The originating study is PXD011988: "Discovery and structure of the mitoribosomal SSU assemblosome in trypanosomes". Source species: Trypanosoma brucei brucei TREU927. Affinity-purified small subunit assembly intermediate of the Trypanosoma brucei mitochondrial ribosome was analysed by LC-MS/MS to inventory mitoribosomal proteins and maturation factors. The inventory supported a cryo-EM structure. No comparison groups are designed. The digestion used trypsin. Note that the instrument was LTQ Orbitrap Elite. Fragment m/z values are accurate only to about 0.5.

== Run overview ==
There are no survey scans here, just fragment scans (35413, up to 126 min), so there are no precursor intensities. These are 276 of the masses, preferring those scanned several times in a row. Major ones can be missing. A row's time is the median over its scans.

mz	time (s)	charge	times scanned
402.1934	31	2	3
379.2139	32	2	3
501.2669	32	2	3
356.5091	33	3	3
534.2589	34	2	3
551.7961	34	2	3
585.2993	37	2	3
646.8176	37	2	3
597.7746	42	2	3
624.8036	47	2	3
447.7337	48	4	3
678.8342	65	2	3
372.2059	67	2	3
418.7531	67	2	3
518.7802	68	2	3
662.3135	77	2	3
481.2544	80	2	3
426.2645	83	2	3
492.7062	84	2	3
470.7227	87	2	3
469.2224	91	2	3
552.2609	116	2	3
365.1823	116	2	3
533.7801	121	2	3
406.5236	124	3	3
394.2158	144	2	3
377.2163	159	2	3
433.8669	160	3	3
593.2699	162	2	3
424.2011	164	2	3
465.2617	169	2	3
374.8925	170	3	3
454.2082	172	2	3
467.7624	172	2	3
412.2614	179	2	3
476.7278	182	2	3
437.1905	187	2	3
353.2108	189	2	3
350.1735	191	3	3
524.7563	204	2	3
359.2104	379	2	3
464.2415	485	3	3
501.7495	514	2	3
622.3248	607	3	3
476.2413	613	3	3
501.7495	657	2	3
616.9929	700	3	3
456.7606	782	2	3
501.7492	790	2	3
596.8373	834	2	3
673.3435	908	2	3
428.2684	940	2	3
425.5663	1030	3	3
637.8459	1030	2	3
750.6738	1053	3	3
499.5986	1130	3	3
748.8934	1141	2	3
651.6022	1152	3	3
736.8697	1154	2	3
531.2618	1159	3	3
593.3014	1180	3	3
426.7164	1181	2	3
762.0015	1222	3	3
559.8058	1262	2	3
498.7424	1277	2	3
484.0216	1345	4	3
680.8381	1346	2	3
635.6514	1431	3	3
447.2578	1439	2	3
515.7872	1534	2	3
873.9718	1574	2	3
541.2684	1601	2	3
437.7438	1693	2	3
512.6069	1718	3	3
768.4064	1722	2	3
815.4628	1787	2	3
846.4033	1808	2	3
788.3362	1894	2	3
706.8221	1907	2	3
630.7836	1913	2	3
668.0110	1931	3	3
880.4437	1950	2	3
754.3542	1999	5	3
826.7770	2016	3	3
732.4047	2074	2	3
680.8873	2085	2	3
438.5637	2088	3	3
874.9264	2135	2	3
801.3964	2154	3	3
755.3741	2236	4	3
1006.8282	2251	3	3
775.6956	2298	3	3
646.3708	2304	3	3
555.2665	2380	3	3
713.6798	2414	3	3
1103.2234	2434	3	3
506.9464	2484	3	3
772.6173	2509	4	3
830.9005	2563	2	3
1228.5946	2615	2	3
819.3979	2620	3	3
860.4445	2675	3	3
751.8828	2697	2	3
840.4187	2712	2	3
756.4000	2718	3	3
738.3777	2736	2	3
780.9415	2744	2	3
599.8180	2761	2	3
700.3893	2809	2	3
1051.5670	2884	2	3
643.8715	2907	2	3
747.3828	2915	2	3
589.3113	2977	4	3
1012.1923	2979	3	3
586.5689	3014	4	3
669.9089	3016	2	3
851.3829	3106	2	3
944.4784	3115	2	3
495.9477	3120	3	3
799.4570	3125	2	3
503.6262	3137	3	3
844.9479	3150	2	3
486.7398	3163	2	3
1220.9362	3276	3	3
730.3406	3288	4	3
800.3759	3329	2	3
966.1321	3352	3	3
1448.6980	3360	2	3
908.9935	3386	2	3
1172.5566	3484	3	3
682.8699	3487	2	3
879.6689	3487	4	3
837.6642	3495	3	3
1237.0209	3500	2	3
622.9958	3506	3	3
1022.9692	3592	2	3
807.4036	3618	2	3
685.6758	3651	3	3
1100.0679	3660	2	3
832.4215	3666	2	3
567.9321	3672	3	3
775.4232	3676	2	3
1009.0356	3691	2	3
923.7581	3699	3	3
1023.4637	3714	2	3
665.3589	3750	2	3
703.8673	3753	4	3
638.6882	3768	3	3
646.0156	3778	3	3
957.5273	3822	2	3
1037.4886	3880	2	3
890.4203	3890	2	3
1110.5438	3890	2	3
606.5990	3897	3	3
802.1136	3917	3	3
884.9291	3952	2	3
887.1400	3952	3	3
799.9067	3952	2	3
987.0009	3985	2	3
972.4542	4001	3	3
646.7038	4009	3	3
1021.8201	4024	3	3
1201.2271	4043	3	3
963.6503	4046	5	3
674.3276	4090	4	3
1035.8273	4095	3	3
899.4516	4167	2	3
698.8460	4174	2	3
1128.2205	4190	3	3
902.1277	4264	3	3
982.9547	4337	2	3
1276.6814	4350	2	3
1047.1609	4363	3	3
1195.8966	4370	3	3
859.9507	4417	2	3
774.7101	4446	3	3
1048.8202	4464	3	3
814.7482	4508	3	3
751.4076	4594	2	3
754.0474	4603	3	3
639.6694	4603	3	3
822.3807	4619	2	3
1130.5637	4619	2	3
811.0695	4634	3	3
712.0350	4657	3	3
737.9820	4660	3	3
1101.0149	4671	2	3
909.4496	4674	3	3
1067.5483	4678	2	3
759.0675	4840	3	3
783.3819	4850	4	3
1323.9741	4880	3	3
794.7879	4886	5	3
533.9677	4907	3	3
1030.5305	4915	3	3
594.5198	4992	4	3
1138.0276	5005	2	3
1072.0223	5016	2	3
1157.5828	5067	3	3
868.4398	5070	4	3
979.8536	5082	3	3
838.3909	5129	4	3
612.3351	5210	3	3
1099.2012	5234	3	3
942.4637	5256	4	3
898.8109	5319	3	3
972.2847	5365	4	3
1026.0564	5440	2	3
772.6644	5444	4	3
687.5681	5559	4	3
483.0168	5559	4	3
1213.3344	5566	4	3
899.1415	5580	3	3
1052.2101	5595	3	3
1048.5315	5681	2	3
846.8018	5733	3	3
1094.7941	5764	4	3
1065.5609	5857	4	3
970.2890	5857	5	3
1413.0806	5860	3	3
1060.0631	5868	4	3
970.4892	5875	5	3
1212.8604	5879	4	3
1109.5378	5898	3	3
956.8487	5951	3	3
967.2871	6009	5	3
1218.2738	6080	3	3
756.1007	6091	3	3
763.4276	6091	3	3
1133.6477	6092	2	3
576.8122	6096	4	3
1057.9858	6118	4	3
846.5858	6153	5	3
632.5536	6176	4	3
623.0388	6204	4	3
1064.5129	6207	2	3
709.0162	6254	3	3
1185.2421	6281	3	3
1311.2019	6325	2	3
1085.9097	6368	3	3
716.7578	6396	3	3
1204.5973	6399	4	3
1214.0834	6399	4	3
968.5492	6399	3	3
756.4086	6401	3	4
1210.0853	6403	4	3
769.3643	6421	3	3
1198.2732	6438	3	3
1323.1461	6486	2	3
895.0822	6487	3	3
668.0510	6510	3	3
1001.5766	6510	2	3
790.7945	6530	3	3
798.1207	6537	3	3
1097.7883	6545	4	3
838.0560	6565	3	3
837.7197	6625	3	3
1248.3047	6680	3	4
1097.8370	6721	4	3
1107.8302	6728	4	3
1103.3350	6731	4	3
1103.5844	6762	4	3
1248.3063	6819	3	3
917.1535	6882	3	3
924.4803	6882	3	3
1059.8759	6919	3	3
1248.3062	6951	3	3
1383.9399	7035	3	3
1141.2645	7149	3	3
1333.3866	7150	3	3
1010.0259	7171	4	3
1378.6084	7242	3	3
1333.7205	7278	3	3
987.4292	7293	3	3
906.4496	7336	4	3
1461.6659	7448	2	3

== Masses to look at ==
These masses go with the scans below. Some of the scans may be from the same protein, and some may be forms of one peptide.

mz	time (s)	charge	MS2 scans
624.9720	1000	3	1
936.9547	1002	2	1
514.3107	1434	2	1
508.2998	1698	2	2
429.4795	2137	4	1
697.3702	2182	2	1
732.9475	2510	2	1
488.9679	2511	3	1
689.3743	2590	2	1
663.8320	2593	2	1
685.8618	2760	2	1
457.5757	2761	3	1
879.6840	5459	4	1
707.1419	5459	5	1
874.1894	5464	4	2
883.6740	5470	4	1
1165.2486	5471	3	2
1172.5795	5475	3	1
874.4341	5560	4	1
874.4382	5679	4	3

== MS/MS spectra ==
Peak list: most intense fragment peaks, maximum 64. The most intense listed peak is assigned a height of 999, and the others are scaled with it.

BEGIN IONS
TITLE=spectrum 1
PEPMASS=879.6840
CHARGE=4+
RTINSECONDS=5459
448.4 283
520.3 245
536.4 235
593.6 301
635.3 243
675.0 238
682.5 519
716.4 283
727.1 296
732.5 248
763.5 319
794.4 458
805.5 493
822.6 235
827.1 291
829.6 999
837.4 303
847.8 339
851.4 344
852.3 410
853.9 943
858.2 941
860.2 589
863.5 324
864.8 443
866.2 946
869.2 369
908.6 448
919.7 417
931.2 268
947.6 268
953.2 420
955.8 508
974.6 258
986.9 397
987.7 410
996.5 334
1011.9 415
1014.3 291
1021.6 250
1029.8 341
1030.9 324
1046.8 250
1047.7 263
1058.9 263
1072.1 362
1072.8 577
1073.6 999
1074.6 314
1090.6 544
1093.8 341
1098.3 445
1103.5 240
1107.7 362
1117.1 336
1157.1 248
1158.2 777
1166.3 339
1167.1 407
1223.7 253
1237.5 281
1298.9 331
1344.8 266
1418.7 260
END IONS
Candidates, best first:
#1 LGEC[Carbamidomethyl]VTNFTDTAYIAHLESSVINEFHLALTK + a sodium ion in place of a proton (+21.982 Da) (site open) 0.40
Source protein: Uncharacterized protein (Tb08.5H5.480, Q57UJ2), if the peptide is right
Assignments: y6 682.5, y7 829.6, y9 1072.8, y10²⁺ 593.6, y15²⁺ 851.4, y16²⁺ 919.7, y18²⁺ 1011.9, y18³⁺ 675.0, y23³⁺ 866.2, y25³⁺ 953.2, y26³⁺ 986.9, b16²⁺ 908.6, b18²⁺ 1029.8, b21²⁺ 1166.3, b29³⁺ 1090.6, b21-H2O²⁺ 1157.1

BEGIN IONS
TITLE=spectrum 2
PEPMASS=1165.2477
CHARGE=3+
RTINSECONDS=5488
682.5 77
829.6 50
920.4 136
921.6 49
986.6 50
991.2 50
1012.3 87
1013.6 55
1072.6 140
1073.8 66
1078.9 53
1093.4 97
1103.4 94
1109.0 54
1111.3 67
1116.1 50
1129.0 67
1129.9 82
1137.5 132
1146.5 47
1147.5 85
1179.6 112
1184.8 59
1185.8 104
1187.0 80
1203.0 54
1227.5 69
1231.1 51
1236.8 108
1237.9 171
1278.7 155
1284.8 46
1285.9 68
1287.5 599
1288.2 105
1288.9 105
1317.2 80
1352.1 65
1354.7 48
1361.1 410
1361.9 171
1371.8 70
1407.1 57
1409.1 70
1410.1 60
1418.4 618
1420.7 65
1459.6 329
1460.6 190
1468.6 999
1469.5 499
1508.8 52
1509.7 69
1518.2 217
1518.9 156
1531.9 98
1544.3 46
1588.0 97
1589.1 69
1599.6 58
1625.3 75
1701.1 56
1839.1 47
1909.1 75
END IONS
Candidates, best first:
#1 LGEC[Carbamidomethyl]VTNFTDTAYIAHLESSVINEFHLALTK 0.99
Source protein: Uncharacterized protein (Tb08.5H5.480, Q57UJ2)
Assignments: y6 682.5, y7 829.6, y9 1072.6, y10 1185.8, y11 1284.8, y12 1371.8, y14 1588.0, y15 1701.1, y17 1909.1, y19²⁺ 1093.4, y21²⁺ 1179.6, y22²⁺ 1236.8, y23²⁺ 1287.5, y24²⁺ 1361.1, y26²⁺ 1468.6, y27²⁺ 1518.2, b10 1137.5, b27²⁺ 1531.9, y12-NH3 1354.7, y27-H2O²⁺ 1508.8, y9 isotope 1073.8, y14 isotope 1589.1

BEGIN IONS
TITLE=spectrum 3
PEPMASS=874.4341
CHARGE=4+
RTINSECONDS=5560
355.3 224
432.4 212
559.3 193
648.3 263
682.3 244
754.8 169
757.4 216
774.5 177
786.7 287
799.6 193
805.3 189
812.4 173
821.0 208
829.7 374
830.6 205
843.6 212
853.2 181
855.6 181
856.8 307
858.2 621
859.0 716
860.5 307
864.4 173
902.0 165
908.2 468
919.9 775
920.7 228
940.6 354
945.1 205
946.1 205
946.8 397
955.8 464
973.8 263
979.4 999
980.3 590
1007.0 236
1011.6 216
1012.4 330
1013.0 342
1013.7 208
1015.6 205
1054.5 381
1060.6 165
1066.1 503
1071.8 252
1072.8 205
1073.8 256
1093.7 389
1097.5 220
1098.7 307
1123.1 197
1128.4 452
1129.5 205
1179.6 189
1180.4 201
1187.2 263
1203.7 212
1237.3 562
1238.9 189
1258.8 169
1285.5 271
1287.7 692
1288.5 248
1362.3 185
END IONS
Against scan 2, the neutral mass is about 0.99 Da heavier. The peaks in common include scan 2's y6, y7, y19²⁺, y21²⁺, y22²⁺ and y23²⁺.
Candidates, best first:
#1 LGEC[Carbamidomethyl]VTNFTDTAYIAHLESSVIN[Deamidated]EFHLALTK 0.70
Source protein: Uncharacterized protein (Tb08.5H5.480, Q57UJ2), if the peptide is right
Assignments: y4 432.4, y6 682.3, y7 829.7, y9 1073.8, y11 1285.5, y16²⁺ 919.9, y17²⁺ 955.8, y18²⁺ 1012.4, y19²⁺ 1093.7, y21²⁺ 1179.6, y22²⁺ 1237.3, y23²⁺ 1287.7, y23³⁺ 859.0, y24³⁺ 908.2, y28³⁺ 1066.1, b5 559.3, b7 774.5, y7-NH3 812.4, b17-H2O²⁺ 945.1, y7 isotope 830.6

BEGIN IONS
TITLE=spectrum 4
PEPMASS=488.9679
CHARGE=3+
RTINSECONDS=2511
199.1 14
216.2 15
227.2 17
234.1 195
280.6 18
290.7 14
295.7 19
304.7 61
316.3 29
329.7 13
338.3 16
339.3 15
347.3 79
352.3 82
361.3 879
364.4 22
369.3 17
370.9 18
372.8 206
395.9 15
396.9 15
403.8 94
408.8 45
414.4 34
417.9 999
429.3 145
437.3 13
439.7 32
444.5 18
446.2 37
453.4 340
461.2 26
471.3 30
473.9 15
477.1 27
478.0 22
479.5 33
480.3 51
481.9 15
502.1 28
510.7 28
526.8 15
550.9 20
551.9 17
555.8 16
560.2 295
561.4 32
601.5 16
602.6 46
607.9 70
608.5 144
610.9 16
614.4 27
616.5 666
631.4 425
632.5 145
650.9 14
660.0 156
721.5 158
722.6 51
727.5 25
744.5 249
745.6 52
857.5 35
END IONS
Candidates, best first:
#1 GRPPSLLLANVLSK 0.99
Source protein: Uncharacterized protein (Tb08.5H5.480, Q57UJ2)
Assignments: y2 234.1, y3 347.3, y4 446.2, y6 631.4, y6²⁺ 316.3, y7 744.5, y7²⁺ 372.8, y8 857.5, b6 608.5, b6²⁺ 304.7, b7 721.5, b7²⁺ 361.3, b8²⁺ 417.9, b9²⁺ 453.4, b12²⁺ 616.5, b13²⁺ 660.0, y6-NH3 614.4, b7-H2O²⁺ 352.3, y8²⁺ or y4-NH3 429.3, y5 or b11²⁺ 560.2, y6 isotope 632.5, b7 isotope 722.6, y7 isotope 745.6

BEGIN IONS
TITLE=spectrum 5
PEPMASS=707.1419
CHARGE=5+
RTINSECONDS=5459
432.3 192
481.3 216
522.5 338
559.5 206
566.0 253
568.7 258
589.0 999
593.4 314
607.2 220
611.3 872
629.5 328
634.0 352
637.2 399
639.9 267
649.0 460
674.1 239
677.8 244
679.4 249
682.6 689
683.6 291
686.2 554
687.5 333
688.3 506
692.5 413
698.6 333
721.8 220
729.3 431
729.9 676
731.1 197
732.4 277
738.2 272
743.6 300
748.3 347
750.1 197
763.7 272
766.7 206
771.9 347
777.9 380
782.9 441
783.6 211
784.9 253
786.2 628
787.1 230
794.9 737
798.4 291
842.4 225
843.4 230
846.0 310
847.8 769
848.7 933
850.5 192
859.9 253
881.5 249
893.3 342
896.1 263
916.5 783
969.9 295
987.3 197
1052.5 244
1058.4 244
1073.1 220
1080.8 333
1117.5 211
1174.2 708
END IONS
Candidates, best first:
#1 LGEC[Carbamidomethyl]VTNFTDTAYIAHLESSVINEFHLALTK plus a calcium ion in place of two protons (+37.947 Da), site not determined 0.40
Source protein: Uncharacterized protein (Tb08.5H5.480, Q57UJ2), if the peptide is right
Assignments: y4 432.3, y6 682.6, y17³⁺ 637.2, y19³⁺ 729.3, b15²⁺ 847.8, b16²⁺ 916.5, b19²⁺ 1080.8, b21²⁺ 1174.2, y6 isotope 683.6

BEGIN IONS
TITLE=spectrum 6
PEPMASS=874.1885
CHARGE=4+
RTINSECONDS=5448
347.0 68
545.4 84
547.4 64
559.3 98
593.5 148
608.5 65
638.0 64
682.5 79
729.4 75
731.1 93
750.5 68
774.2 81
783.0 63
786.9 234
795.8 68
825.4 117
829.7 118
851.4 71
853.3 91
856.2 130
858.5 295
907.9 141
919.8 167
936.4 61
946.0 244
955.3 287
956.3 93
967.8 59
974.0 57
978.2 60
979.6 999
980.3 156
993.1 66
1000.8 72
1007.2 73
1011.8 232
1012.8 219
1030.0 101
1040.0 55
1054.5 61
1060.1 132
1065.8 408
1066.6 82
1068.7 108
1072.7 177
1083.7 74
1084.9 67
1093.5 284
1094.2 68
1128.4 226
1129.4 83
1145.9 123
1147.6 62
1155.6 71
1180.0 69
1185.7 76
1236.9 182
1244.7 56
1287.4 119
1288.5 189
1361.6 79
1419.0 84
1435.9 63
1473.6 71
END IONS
The same neutral mass as scan 2, in a different charge state. The peaks in common include that scan's y6, y9, y10, y19²⁺, y22²⁺ and y23²⁺.
Candidates, best first:
#1 LGEC[Carbamidomethyl]VTNFTDTAYIAHLESSVINEFHLALTK 0.99
Source protein: Uncharacterized protein (Tb08.5H5.480, Q57UJ2)
Assignments: y5 545.4, y6 682.5, y9 1072.7, y10 1185.7, y10²⁺ 593.5, y16²⁺ 919.8, y17²⁺ 955.3, y18²⁺ 1011.8, y19²⁺ 1093.5, y22²⁺ 1236.9, y23²⁺ 1287.4, y23³⁺ 858.5, y26³⁺ 979.6, y28³⁺ 1065.8, b5 559.3, b7 774.2, y9-H2O 1054.5

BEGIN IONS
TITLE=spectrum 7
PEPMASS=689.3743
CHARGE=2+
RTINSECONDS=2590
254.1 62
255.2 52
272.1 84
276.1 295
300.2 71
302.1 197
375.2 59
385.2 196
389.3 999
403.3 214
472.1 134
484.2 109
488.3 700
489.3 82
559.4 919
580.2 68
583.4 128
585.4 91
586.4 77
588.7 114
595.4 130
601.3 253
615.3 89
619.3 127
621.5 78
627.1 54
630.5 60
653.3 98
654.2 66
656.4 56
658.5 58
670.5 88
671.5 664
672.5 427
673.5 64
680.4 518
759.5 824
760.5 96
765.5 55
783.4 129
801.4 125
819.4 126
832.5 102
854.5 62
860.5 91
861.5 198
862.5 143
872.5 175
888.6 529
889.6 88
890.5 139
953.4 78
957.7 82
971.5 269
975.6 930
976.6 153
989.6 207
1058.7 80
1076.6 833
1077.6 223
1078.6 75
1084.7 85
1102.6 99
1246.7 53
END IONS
Candidates, best first:
#1 MGLTSESIAVITR 0.99
Source protein: Uncharacterized protein (Tb08.5H5.480, Q57UJ2)
Assignments: y2 276.1, y3 389.3, y4 488.3, y5 559.4, y6 672.5, y7 759.5, y8 888.6, y9 975.6, y10 1076.6, y11²⁺ 595.4, y12 1246.7, b3 302.1, b4 403.3, b6 619.3, b8 819.4, b9 890.5, b10 989.6, b11 1102.6, b4-H2O 385.2, b6-H2O 601.3, b8-H2O 801.4, b9-H2O 872.5, b10-H2O 971.5, b11-H2O 1084.7, a4 375.2, parent-H2O²⁺ 680.4, y4 isotope 489.3, y6 isotope 673.5, y7 isotope 760.5, y8 isotope 889.6, y9 isotope 976.6, y10 isotope 1077.6

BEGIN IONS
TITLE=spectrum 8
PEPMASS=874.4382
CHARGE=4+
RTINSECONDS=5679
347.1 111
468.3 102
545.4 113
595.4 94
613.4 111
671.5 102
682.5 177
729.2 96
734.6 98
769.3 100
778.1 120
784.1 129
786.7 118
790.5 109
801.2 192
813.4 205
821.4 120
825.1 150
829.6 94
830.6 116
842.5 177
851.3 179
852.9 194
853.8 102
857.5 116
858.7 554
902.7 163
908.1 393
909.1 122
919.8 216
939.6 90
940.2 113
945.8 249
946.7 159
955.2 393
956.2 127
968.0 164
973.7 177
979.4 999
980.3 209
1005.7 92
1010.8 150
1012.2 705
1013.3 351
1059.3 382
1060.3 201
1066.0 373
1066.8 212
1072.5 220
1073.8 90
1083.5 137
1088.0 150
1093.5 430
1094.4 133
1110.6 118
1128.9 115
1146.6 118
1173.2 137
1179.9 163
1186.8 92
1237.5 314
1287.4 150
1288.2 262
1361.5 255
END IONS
Relative to scan 6, the neutral mass is about 1.00 Da heavier. The peaks in common include scan 6's y5, y6, y17²⁺, y18²⁺, y19²⁺, y23³⁺, y26³⁺ and y28³⁺.
Candidates, best first:
#1 LGEC[Carbamidomethyl]VTNFTDTAYIAHLESSVIN[Deamidated]EFHLALTK 0.75
#2 LGEC[Carbamidomethyl]VTNFTDTAYIAHLESSVINEFHLALTK via the M+1 peak 0.10
Source protein: Uncharacterized protein (Tb08.5H5.480, Q57UJ2)
Assignments (first sequence): y5 545.4, y6 682.5, y7 829.6, y10 1186.8, y15²⁺ 851.3, y17²⁺ 955.2, y18²⁺ 1012.2, y19²⁺ 1093.5, y21²⁺ 1179.9, y22²⁺ 1237.5, y23³⁺ 858.7, y24²⁺ 1361.5, y24³⁺ 908.1, y26³⁺ 979.4, y28³⁺ 1066.0

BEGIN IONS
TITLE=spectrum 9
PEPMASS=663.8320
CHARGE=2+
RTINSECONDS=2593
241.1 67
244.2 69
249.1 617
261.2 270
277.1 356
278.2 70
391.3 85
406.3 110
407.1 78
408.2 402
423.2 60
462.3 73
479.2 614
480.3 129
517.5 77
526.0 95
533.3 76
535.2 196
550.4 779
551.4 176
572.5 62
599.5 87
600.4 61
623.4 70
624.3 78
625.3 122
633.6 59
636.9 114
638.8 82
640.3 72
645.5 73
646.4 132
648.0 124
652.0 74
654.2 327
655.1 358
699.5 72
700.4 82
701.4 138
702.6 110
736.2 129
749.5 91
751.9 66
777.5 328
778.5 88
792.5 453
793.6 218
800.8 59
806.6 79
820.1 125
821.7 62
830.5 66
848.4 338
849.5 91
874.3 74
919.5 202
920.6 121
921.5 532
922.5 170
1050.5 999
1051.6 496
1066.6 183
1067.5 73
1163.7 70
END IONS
Candidates, best first:
#1 YLEEEIAAFNK 0.99
Source protein: Uncharacterized protein (Tb08.5H5.480, Q57UJ2)
Assignments: y2 261.2, y3 408.2, y4 479.2, y5 550.4, y7 792.5, y8 921.5, y9 1050.5, y9²⁺ 526.0, b2 277.1, b3 406.3, b4 535.2, b7 848.4, b8 919.5, b9 1066.6, y2-NH3 244.2, y3-NH3 391.3, y4-NH3 462.3, y5-NH3 533.3, b7-H2O 830.5, a2 249.1, parent-H2O²⁺ 655.1, y4 isotope 480.3, y5 isotope 551.4, y7 isotope 793.6, b7 isotope 849.5, b8 isotope 920.6, y8 isotope 922.5, y9 isotope 1051.6, b9 isotope 1067.5

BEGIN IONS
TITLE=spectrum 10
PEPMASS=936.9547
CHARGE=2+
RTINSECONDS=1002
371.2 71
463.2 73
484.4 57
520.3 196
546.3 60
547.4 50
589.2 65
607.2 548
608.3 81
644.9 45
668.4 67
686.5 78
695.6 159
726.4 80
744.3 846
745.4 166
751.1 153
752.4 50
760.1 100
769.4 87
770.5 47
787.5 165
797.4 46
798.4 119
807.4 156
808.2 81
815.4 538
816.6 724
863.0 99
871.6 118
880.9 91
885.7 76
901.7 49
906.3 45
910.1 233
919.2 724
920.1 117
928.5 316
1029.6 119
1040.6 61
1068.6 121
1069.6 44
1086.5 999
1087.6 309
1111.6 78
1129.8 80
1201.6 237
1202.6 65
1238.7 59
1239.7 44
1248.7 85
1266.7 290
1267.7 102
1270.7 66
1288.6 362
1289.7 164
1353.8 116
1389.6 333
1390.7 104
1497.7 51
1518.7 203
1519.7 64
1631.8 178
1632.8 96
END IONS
Candidates, best first:
#1 LQLETSDGTLAHSGSGGSR 0.99
Source protein: Uncharacterized protein (Tb08.5H5.480, Q57UJ2)
Assignments: y5 463.2, y6 520.3, y7 607.2, y8 744.3, y9 815.4, y10 928.5, y11 1029.6, y12 1086.5, y13 1201.6, y14 1288.6, y14²⁺ 644.9, y15 1389.6, y15²⁺ 695.6, y16 1518.7, y16²⁺ 760.1, y17 1631.8, y17²⁺ 816.6, y18²⁺ 880.9, b4 484.4, b7 787.5, b12 1266.7, b13 1353.8, b15 1497.7, y7-H2O 589.2, y8-H2O 726.4, y9-H2O 797.4, y12-H2O 1068.6, y14-H2O 1270.7, y16-H2O²⁺ 751.1, y17-H2O²⁺ 807.4, y18-H2O²⁺ 871.6, b7-H2O 769.4, b10-H2O 1040.6, b11-H2O 1111.6, b12-H2O 1248.7, a12 1238.7, y7 isotope 608.3, y8 isotope 745.4, y12-H2O isotope 1069.6, y12 isotope 1087.6, y13 isotope 1202.6, b12 isotope 1267.7, y14 isotope 1289.7, y15 isotope 1390.7, y16 isotope 1519.7, y17 isotope 1632.8

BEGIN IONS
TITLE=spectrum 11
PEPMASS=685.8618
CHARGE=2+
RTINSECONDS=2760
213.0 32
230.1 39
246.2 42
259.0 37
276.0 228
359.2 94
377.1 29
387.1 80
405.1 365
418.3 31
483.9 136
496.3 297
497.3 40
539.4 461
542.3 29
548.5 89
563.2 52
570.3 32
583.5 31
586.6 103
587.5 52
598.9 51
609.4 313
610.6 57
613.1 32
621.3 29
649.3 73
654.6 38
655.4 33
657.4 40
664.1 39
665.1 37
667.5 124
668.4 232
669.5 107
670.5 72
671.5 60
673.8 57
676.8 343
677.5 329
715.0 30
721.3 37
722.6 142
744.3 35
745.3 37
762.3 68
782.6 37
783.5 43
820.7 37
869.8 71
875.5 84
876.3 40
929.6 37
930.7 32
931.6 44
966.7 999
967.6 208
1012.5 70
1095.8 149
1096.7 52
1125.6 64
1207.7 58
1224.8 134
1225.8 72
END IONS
Candidates, best first:
#1 C[Carbamidomethyl]DEPFILHLVK 0.99
Source protein: Uncharacterized protein (Tb08.5H5.480, Q57UJ2)
Assignments: y2 246.2, y3 359.2, y4 496.3, y5 609.4, y6 722.6, y7 869.8, y8 966.7, y8²⁺ 483.9, y9 1095.8, y9²⁺ 548.5, b2 276.0, b3 405.1, b5 649.3, b6 762.3, b7 875.5, b8 1012.5, b9 1125.6, b10 1224.8, y9-H2O²⁺ 539.4, b3-H2O 387.1, b6-H2O 744.3, a3 377.1, a5 621.3, parent-H2O²⁺ 676.8, y4 isotope 497.3, y5 isotope 610.6, b7 isotope 876.3, y8 isotope 967.6, y9 isotope 1096.7, b10 isotope 1225.8

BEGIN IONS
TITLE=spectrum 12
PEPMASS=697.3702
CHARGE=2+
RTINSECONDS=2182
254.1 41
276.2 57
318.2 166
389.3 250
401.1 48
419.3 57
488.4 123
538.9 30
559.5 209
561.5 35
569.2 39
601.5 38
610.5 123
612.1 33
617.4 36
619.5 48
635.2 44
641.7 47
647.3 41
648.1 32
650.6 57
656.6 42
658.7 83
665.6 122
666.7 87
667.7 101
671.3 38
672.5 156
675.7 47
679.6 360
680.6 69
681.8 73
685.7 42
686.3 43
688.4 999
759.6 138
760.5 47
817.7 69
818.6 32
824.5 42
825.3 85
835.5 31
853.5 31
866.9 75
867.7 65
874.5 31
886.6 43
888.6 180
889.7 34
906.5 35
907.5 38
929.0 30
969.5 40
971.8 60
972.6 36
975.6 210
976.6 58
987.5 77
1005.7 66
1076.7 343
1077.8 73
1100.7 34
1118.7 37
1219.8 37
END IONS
Relative to scan 7, the neutral mass is about 15.99 Da heavier. The peaks in common include scan 7's y3, y4, y5, y6, y7, y8, y9 and y10. Moved by the same mass: that scan's b3 to 318.2, b4 to 419.3, b8 to 835.5, b9 to 906.5, b10 to 1005.7.
Candidates, best first:
#1 M[Oxidation]GLTSESIAVITR 0.99
Source protein: Uncharacterized protein (Tb08.5H5.480, Q57UJ2)
Assignments: y2 276.2, y3 389.3, y4 488.4, y5 559.5, y6 672.5, y7 759.6, y8 888.6, y9 975.6, y10 1076.7, y10²⁺ 538.9, b3 318.2, b4 419.3, b8 835.5, b9 906.5, b10 1005.7, b11 1118.7, b12 1219.8, b10-H2O 987.5, b11-H2O 1100.7, parent-H2O²⁺ 688.4, y7 isotope 760.5, y8 isotope 889.7, y9 isotope 976.6, y10 isotope 1077.8

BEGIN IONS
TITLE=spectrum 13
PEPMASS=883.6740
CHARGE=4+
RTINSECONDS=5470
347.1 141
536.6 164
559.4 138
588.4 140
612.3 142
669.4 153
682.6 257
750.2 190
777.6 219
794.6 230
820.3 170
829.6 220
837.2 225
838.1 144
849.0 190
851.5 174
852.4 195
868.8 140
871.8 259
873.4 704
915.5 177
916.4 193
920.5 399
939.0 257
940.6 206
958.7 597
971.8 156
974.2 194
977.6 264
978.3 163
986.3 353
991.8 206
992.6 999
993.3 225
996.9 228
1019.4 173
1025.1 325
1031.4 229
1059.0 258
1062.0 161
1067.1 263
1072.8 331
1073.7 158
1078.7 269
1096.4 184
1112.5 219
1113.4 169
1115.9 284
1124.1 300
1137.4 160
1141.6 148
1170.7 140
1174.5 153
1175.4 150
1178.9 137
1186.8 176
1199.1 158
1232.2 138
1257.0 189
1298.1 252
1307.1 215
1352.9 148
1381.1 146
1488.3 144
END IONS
Candidates, best first:
#1 LGEC[Carbamidomethyl]VTNFTDTAYIAHLESSVINEFHLALTK + a calcium ion in place of two protons (+37.947 Da) (site open) 0.40
Source protein: Uncharacterized protein (Tb08.5H5.480, Q57UJ2), if the peptide is right
Assignments: y6 682.6, y7 829.6, y8 958.7, y9 1072.8, y14²⁺ 794.6, y15²⁺ 851.5, y24³⁺ 920.5, y27³⁺ 1025.1, b5 559.4, b16²⁺ 916.4, b21²⁺ 1174.5, b26³⁺ 996.9, y8-H2O 940.6, y9 isotope 1073.7

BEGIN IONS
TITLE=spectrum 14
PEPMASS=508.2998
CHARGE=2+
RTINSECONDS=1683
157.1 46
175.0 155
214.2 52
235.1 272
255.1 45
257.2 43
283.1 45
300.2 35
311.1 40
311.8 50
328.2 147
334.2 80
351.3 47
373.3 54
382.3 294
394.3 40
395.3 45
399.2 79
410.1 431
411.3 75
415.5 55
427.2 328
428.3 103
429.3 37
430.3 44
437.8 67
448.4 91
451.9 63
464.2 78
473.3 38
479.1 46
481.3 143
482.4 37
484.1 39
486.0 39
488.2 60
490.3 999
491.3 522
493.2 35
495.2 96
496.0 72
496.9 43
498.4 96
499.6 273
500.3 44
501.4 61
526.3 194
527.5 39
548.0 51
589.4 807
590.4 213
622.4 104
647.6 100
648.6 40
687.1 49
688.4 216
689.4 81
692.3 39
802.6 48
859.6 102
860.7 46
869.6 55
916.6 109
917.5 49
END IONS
Candidates, best first:
#1 VGGNVVPFVK 0.99
Source protein: Uncharacterized protein (Tb08.5H5.480, Q57UJ2)
Assignments: y4 490.3, y5 589.4, y6 688.4, y7 802.6, y8 859.6, y8²⁺ 430.3, y9 916.6, b2 157.1, b3 214.2, b4 328.2, b5 427.2, b6 526.3, b9 869.6, y4-NH3 473.3, b4-NH3 311.1, b5-NH3 410.1, a4 300.2, a5 399.2, parent-H2O²⁺ 499.6, b5-NH3 isotope 411.3, b5 isotope 428.3, b6 isotope 527.5, y5 isotope 590.4, y6 isotope 689.4, y8 isotope 860.7, y9 isotope 917.5

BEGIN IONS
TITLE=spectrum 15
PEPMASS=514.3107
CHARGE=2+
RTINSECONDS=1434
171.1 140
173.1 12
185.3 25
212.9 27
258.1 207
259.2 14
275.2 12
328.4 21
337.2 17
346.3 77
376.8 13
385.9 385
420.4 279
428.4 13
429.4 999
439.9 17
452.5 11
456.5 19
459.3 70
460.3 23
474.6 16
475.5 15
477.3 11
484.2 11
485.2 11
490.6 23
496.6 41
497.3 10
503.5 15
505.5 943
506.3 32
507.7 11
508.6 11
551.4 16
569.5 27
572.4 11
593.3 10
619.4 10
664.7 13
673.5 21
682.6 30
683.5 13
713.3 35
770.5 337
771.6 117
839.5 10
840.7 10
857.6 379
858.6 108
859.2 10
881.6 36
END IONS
Candidates, best first:
#1 GISPTLLAQK 0.99
Source protein: Uncharacterized protein (Tb08.5H5.480, Q57UJ2)
Assignments: y3 346.3, y4 459.3, y6 673.5, y7 770.5, y7²⁺ 385.9, y8 857.6, y8²⁺ 429.4, b2 171.1, b3 258.1, b6 569.5, b7 682.6, b9 881.6, y8-H2O²⁺ 420.4, parent-H2O²⁺ 505.5, y4 isotope 460.3, b7 isotope 683.5, y7 isotope 771.6, y8 isotope 858.6

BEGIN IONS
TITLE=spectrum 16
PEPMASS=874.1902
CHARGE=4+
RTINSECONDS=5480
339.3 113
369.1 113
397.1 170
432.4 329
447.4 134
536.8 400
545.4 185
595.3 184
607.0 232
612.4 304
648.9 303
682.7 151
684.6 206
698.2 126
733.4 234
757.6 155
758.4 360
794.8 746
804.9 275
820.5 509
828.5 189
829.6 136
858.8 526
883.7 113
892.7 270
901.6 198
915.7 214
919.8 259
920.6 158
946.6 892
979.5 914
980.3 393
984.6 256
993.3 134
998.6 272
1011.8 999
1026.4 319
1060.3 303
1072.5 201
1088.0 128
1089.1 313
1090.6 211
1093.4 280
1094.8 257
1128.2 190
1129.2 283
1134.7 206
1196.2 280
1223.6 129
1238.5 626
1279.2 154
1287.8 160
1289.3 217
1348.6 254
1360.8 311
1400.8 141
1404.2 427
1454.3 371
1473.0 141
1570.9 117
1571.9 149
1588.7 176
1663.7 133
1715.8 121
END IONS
Same precursor as scan 6. Recurring here: that scan's y5, y6, y9, y16²⁺, y18²⁺, y19²⁺, y23³⁺ and y26³⁺.
Candidates, best first:
#1 LGEC[Carbamidomethyl]VTNFTDTAYIAHLESSVINEFHLALTK 0.90
Source protein: Uncharacterized protein (Tb08.5H5.480, Q57UJ2)
Assignments: y4 432.4, y5 545.4, y6 682.7, y9 1072.5, y9²⁺ 536.8, y16²⁺ 919.8, y18²⁺ 1011.8, y19²⁺ 1093.4, y23³⁺ 858.8, y24²⁺ 1360.8, y26³⁺ 979.5, b11 1238.5, y28-H2O²⁺ 1588.7

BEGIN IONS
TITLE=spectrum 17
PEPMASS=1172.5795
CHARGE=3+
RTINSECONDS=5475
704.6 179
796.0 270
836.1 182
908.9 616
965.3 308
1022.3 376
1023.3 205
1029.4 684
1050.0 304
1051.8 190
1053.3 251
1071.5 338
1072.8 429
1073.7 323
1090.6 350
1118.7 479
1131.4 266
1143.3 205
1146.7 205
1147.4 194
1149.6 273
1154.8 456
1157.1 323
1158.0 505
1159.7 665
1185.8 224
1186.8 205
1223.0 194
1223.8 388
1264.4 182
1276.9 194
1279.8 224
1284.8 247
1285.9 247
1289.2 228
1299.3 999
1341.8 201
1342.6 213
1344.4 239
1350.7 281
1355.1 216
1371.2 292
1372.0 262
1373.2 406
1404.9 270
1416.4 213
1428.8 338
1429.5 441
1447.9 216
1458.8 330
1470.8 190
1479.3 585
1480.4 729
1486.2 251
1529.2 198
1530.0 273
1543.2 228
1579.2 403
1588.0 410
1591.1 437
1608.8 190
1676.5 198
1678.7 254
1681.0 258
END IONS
Relative to scan 2, the neutral mass is about 22.00 Da heavier. The peaks in common include scan 2's y9, y10, y11 and y14. Moved by the same mass, divided by the ion's charge: that scan's b10 to 1159.7, b27²⁺ to 1543.2, y26²⁺ to 1479.3, y27²⁺ to 1529.2.
Candidates, best first:
#1 LGEC[Carbamidomethyl]VTNFTDTAYIAHLESSVINEFHLALTK with a sodium ion in place of a proton (+21.982 Da) (unlocalised) 0.90
Source protein: Uncharacterized protein (Tb08.5H5.480, Q57UJ2)
Assignments: y9 1072.8, y10 1185.8, y11 1284.8, y13 1458.8, y14 1588.0, y25²⁺ 1428.8, y26²⁺ 1479.3, y27²⁺ 1529.2, y28²⁺ 1608.8, b10 1159.7, b15 1678.7, b16²⁺ 908.9, b17²⁺ 965.3, b22²⁺ 1223.0, b23²⁺ 1279.8, b24²⁺ 1344.4, b26²⁺ 1486.2, b27²⁺ 1543.2, b29³⁺ 1090.6, b30-H2O²⁺ 1676.5, y9 isotope 1073.7, y10 isotope 1186.8, y11 isotope 1285.9

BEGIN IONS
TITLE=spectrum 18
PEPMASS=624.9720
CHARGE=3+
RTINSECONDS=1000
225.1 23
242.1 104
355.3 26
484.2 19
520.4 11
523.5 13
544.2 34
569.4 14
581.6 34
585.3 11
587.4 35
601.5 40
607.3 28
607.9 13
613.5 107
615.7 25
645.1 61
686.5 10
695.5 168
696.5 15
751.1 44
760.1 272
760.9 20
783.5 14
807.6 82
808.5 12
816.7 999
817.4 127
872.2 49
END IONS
The same neutral mass as scan 10, in a different charge state and at about the same time. Shared peaks include scan 10's y7, y14²⁺, y15²⁺, y16²⁺ and y17²⁺.
Candidates, best first:
#1 LQLETSDGTLAHSGSGGSR 0.90
Source protein: Uncharacterized protein (Tb08.5H5.480, Q57UJ2)
Assignments: y7 607.3, y12²⁺ 544.2, y13²⁺ 601.5, y14²⁺ 645.1, y15²⁺ 695.5, y16²⁺ 760.1, y17²⁺ 816.7, y18³⁺ 587.4, b2 242.1, b3 355.3, b5 585.3, y17-H2O²⁺ 807.6, b2-NH3 225.1

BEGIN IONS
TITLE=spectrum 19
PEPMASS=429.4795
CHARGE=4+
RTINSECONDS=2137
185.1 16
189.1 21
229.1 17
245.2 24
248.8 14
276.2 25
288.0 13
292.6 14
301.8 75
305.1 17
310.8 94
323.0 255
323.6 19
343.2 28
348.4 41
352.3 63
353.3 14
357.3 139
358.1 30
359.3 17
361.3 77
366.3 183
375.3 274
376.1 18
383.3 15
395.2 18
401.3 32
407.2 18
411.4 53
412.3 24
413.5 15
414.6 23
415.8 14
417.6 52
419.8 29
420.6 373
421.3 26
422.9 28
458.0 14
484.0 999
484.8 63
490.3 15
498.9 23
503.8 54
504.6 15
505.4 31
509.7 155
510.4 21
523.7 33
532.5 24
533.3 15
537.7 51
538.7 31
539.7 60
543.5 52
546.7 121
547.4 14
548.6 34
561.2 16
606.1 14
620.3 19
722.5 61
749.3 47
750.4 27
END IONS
Relative to scan 11, the neutral mass is about 344.18 Da heavier. Recurring here: that scan's y6 and y8²⁺. Shifted by that mass: scan 11's b3 to 749.3 (b6 here).
Candidates, best first:
#1 STRC[Carbamidomethyl]DEPFILHLVK 0.99
Source protein: Uncharacterized protein (Tb08.5H5.480, Q57UJ2)
Assignments: y6 722.5, y8²⁺ 484.0, y8³⁺ 323.0, y12³⁺ 509.7, b2 189.1, b4 505.4, b5²⁺ 310.8, b6 749.3, b6²⁺ 375.3, y9³⁺ or b6-H2O²⁺ 366.3, b6 isotope 750.4

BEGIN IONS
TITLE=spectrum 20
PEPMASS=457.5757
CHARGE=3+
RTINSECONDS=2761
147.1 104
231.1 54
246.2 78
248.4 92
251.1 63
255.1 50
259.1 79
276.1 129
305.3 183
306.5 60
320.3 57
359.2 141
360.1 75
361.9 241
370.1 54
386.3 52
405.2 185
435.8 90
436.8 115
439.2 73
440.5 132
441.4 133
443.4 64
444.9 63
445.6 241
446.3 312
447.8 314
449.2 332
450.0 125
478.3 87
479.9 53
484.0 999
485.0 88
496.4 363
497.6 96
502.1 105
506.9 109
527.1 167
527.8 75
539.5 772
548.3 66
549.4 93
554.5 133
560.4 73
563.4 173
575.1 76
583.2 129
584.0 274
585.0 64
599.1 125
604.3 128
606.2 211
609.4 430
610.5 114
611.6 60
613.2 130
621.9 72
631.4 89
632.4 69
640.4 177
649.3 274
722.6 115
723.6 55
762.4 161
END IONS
The same neutral mass as scan 11, in a different charge state and at about the same time. Shared peaks include that scan's b6, y2, y3, y4, y5, y6, y8²⁺ and y9²⁺.
Candidates, best first:
#1 C[Carbamidomethyl]DEPFILHLVK 0.99
Source protein: Uncharacterized protein (Tb08.5H5.480, Q57UJ2)
Assignments: y1 147.1, y2 246.2, y3 359.2, y4 496.4, y5 609.4, y5²⁺ 305.3, y6 722.6, y6²⁺ 361.9, y8²⁺ 484.0, y9²⁺ 548.3, y10²⁺ 606.2, b2 276.1, b3 405.2, b4 502.1, b5 649.3, b6 762.4, b8²⁺ 506.9, b9²⁺ 563.4, b10²⁺ 613.2, y4-H2O 478.3, y9-H2O²⁺ 539.5, b9-H2O²⁺ 554.5, y5 isotope 610.5, y6 isotope 723.6

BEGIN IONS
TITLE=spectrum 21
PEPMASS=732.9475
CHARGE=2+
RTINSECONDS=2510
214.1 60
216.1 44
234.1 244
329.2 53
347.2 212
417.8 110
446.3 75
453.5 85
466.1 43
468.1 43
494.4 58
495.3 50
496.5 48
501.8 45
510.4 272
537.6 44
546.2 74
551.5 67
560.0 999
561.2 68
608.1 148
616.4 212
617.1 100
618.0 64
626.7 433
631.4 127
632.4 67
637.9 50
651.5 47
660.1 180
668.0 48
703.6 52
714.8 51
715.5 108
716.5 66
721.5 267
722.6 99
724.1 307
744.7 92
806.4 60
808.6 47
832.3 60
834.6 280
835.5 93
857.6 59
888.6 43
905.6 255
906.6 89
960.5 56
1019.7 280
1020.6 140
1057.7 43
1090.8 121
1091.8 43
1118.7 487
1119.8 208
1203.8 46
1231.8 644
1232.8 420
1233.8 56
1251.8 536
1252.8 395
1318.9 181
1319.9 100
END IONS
Same neutral mass as scan 4, in a different charge state and at about the same time. Shared peaks include that scan's b9²⁺, b12²⁺, b13²⁺, y2, y3, y4, y6 and y8.
Candidates, best first:
#1 GRPPSLLLANVLSK 0.99
Source protein: Uncharacterized protein (Tb08.5H5.480, Q57UJ2)
Assignments: y2 234.1, y3 347.2, y4 446.3, y6 631.4, y8 857.6, y10 1057.7, y12 1251.8, y12²⁺ 626.7, b2 214.1, b5 495.3, b7 721.5, b8 834.6, b8²⁺ 417.8, b9 905.6, b9²⁺ 453.5, b10 1019.7, b10²⁺ 510.4, b11 1118.7, b11²⁺ 560.0, b12 1231.8, b12²⁺ 616.4, b13 1318.9, b13²⁺ 660.1, y2-H2O 216.1, y3-H2O 329.2, b7-H2O 703.6, b9-NH3 888.6, a12 1203.8, parent-H2O²⁺ 724.1, y6 isotope 632.4, b7 isotope 722.6, b8 isotope 835.5, b9 isotope 906.6, b10 isotope 1020.6, b11 isotope 1119.8, b12 isotope 1232.8, y12 isotope 1252.8, b13 isotope 1319.9

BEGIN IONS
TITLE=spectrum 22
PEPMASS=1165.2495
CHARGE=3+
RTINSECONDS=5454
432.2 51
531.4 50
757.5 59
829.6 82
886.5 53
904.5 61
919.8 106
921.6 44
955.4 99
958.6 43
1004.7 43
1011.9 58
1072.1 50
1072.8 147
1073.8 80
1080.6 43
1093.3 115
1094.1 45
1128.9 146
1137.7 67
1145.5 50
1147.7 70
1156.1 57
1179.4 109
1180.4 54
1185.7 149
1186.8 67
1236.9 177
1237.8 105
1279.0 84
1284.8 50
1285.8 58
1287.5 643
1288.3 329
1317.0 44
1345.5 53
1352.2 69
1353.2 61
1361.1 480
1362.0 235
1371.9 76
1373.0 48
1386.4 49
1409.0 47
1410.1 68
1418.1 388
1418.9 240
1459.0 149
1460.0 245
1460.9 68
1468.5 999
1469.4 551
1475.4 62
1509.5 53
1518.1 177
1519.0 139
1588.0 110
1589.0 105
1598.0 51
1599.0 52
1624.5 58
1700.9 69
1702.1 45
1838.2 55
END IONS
Same neutral mass as scan 6, at another charge and at about the same time. The peaks in common include scan 6's y9, y10, y16²⁺, y17²⁺, y18²⁺, y19²⁺, y22²⁺ and y23²⁺.
Candidates, best first:
#1 LGEC[Carbamidomethyl]VTNFTDTAYIAHLESSVINEFHLALTK 0.99
Source protein: Uncharacterized protein (Tb08.5H5.480, Q57UJ2)
Assignments: y7 829.6, y8 958.6, y9 1072.8, y10 1185.7, y11 1284.8, y12 1371.9, y13 1459.0, y14 1588.0, y15 1700.9, y16 1838.2, y16²⁺ 919.8, y17²⁺ 955.4, y18²⁺ 1011.9, y19²⁺ 1093.3, y20²⁺ 1128.9, y21²⁺ 1179.4, y22²⁺ 1236.9, y23²⁺ 1287.5, y24²⁺ 1361.1, y25²⁺ 1418.1, y26²⁺ 1468.5, y27²⁺ 1518.1, y28²⁺ 1598.0, b8 921.6, b10 1137.7, b26²⁺ 1475.4, y25-H2O²⁺ 1409.0, b7-NH3 757.5, b8-NH3 904.5, b9-H2O 1004.7, a5 531.4, y9 isotope 1073.8, y10 isotope 1186.8, y12 isotope 1373.0, y14 isotope 1589.0, y15 isotope 1702.1

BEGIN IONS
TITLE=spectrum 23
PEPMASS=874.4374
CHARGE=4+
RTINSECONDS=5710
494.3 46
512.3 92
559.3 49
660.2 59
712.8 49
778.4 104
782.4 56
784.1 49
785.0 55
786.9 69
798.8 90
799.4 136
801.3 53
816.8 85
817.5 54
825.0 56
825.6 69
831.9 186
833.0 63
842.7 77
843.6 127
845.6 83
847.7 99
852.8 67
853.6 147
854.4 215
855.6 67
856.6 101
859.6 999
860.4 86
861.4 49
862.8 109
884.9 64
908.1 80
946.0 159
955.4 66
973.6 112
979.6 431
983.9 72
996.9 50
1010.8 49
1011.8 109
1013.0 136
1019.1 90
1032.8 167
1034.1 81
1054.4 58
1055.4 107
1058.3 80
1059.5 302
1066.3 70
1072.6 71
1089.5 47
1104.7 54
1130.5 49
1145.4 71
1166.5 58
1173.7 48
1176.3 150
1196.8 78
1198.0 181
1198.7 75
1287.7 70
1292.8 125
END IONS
Candidates, best first:
#1 LGEC[Carbamidomethyl]VTNFTDTAYIAHLESSVINEFHLALTK via the M+1 peak 0.25
#2 LGEC[Carbamidomethyl]VTN[Deamidated]FTDTAYIAHLESSVINEFHLALTK 0.15
Source protein: Uncharacterized protein (Tb08.5H5.480, Q57UJ2), if the peptide is right
Assignments (first sequence): y9 1072.6, y18²⁺ 1011.8, y26³⁺ 979.6, b5 559.3, b6 660.2

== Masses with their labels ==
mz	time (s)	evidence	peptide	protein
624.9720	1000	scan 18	LQLETSDGTLAHSGSGGSR	Tb08.5H5.480
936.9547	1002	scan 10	LQLETSDGTLAHSGSGGSR	Tb08.5H5.480
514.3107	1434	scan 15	GISPTLLAQK	Tb08.5H5.480
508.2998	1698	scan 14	VGGNVVPFVK	Tb08.5H5.480
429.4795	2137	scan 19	STRC[Carbamidomethyl]DEPFILHLVK	Tb08.5H5.480
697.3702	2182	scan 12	M[Oxidation]GLTSESIAVITR	Tb08.5H5.480
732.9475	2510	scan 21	GRPPSLLLANVLSK	Tb08.5H5.480
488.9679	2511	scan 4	GRPPSLLLANVLSK	Tb08.5H5.480
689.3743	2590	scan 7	MGLTSESIAVITR	Tb08.5H5.480
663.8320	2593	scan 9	YLEEEIAAFNK	Tb08.5H5.480
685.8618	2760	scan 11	C[Carbamidomethyl]DEPFILHLVK	Tb08.5H5.480
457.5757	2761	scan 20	C[Carbamidomethyl]DEPFILHLVK	Tb08.5H5.480
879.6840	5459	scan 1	LGEC[Carbamidomethyl]VTNFTDTAYIAHLESSVINEFHLALTK with a sodium ion in place of a proton (+21.982 Da); the site is not settled (only a guess)	Tb08.5H5.480, if the peptide is right
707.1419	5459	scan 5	LGEC[Carbamidomethyl]VTNFTDTAYIAHLESSVINEFHLALTK and a calcium ion in place of two protons (+37.947 Da), position not fixed by the fragments (only a guess)	Tb08.5H5.480, if the peptide is right
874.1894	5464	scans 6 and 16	LGEC[Carbamidomethyl]VTNFTDTAYIAHLESSVINEFHLALTK	Tb08.5H5.480
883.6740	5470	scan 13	LGEC[Carbamidomethyl]VTNFTDTAYIAHLESSVINEFHLALTK with a calcium ion in place of two protons (+37.947 Da) (unlocalised) (only a guess)	Tb08.5H5.480, if the peptide is right
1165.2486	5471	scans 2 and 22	LGEC[Carbamidomethyl]VTNFTDTAYIAHLESSVINEFHLALTK	Tb08.5H5.480
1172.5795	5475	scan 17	LGEC[Carbamidomethyl]VTNFTDTAYIAHLESSVINEFHLALTK plus a sodium ion in place of a proton (+21.982 Da), site not determined	Tb08.5H5.480
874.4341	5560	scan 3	LGEC[Carbamidomethyl]VTNFTDTAYIAHLESSVIN[Deamidated]EFHLALTK (uncertain)	Tb08.5H5.480, if the peptide is right
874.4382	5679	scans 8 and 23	LGEC[Carbamidomethyl]VTNFTDTAYIAHLESSVIN[Deamidated]EFHLALTK (uncertain)	Tb08.5H5.480

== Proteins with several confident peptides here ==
- Scans 2, 4, 6, 7, 8, 9, 10, 11, 12, 14, 15, 16, 17, 18, 19, 20, 21 and 22: 9 peptides of Uncharacterized protein (Tb08.5H5.480, Q57UJ2). These scans cover residues 1108-1132, 1141-1159, 1183-1196, 1200-1230, 1235-1244, 1255-1264 and 1275-1287 of its 1788 residues. Scans 1, 3, 5, 13 and 23 may belong here too.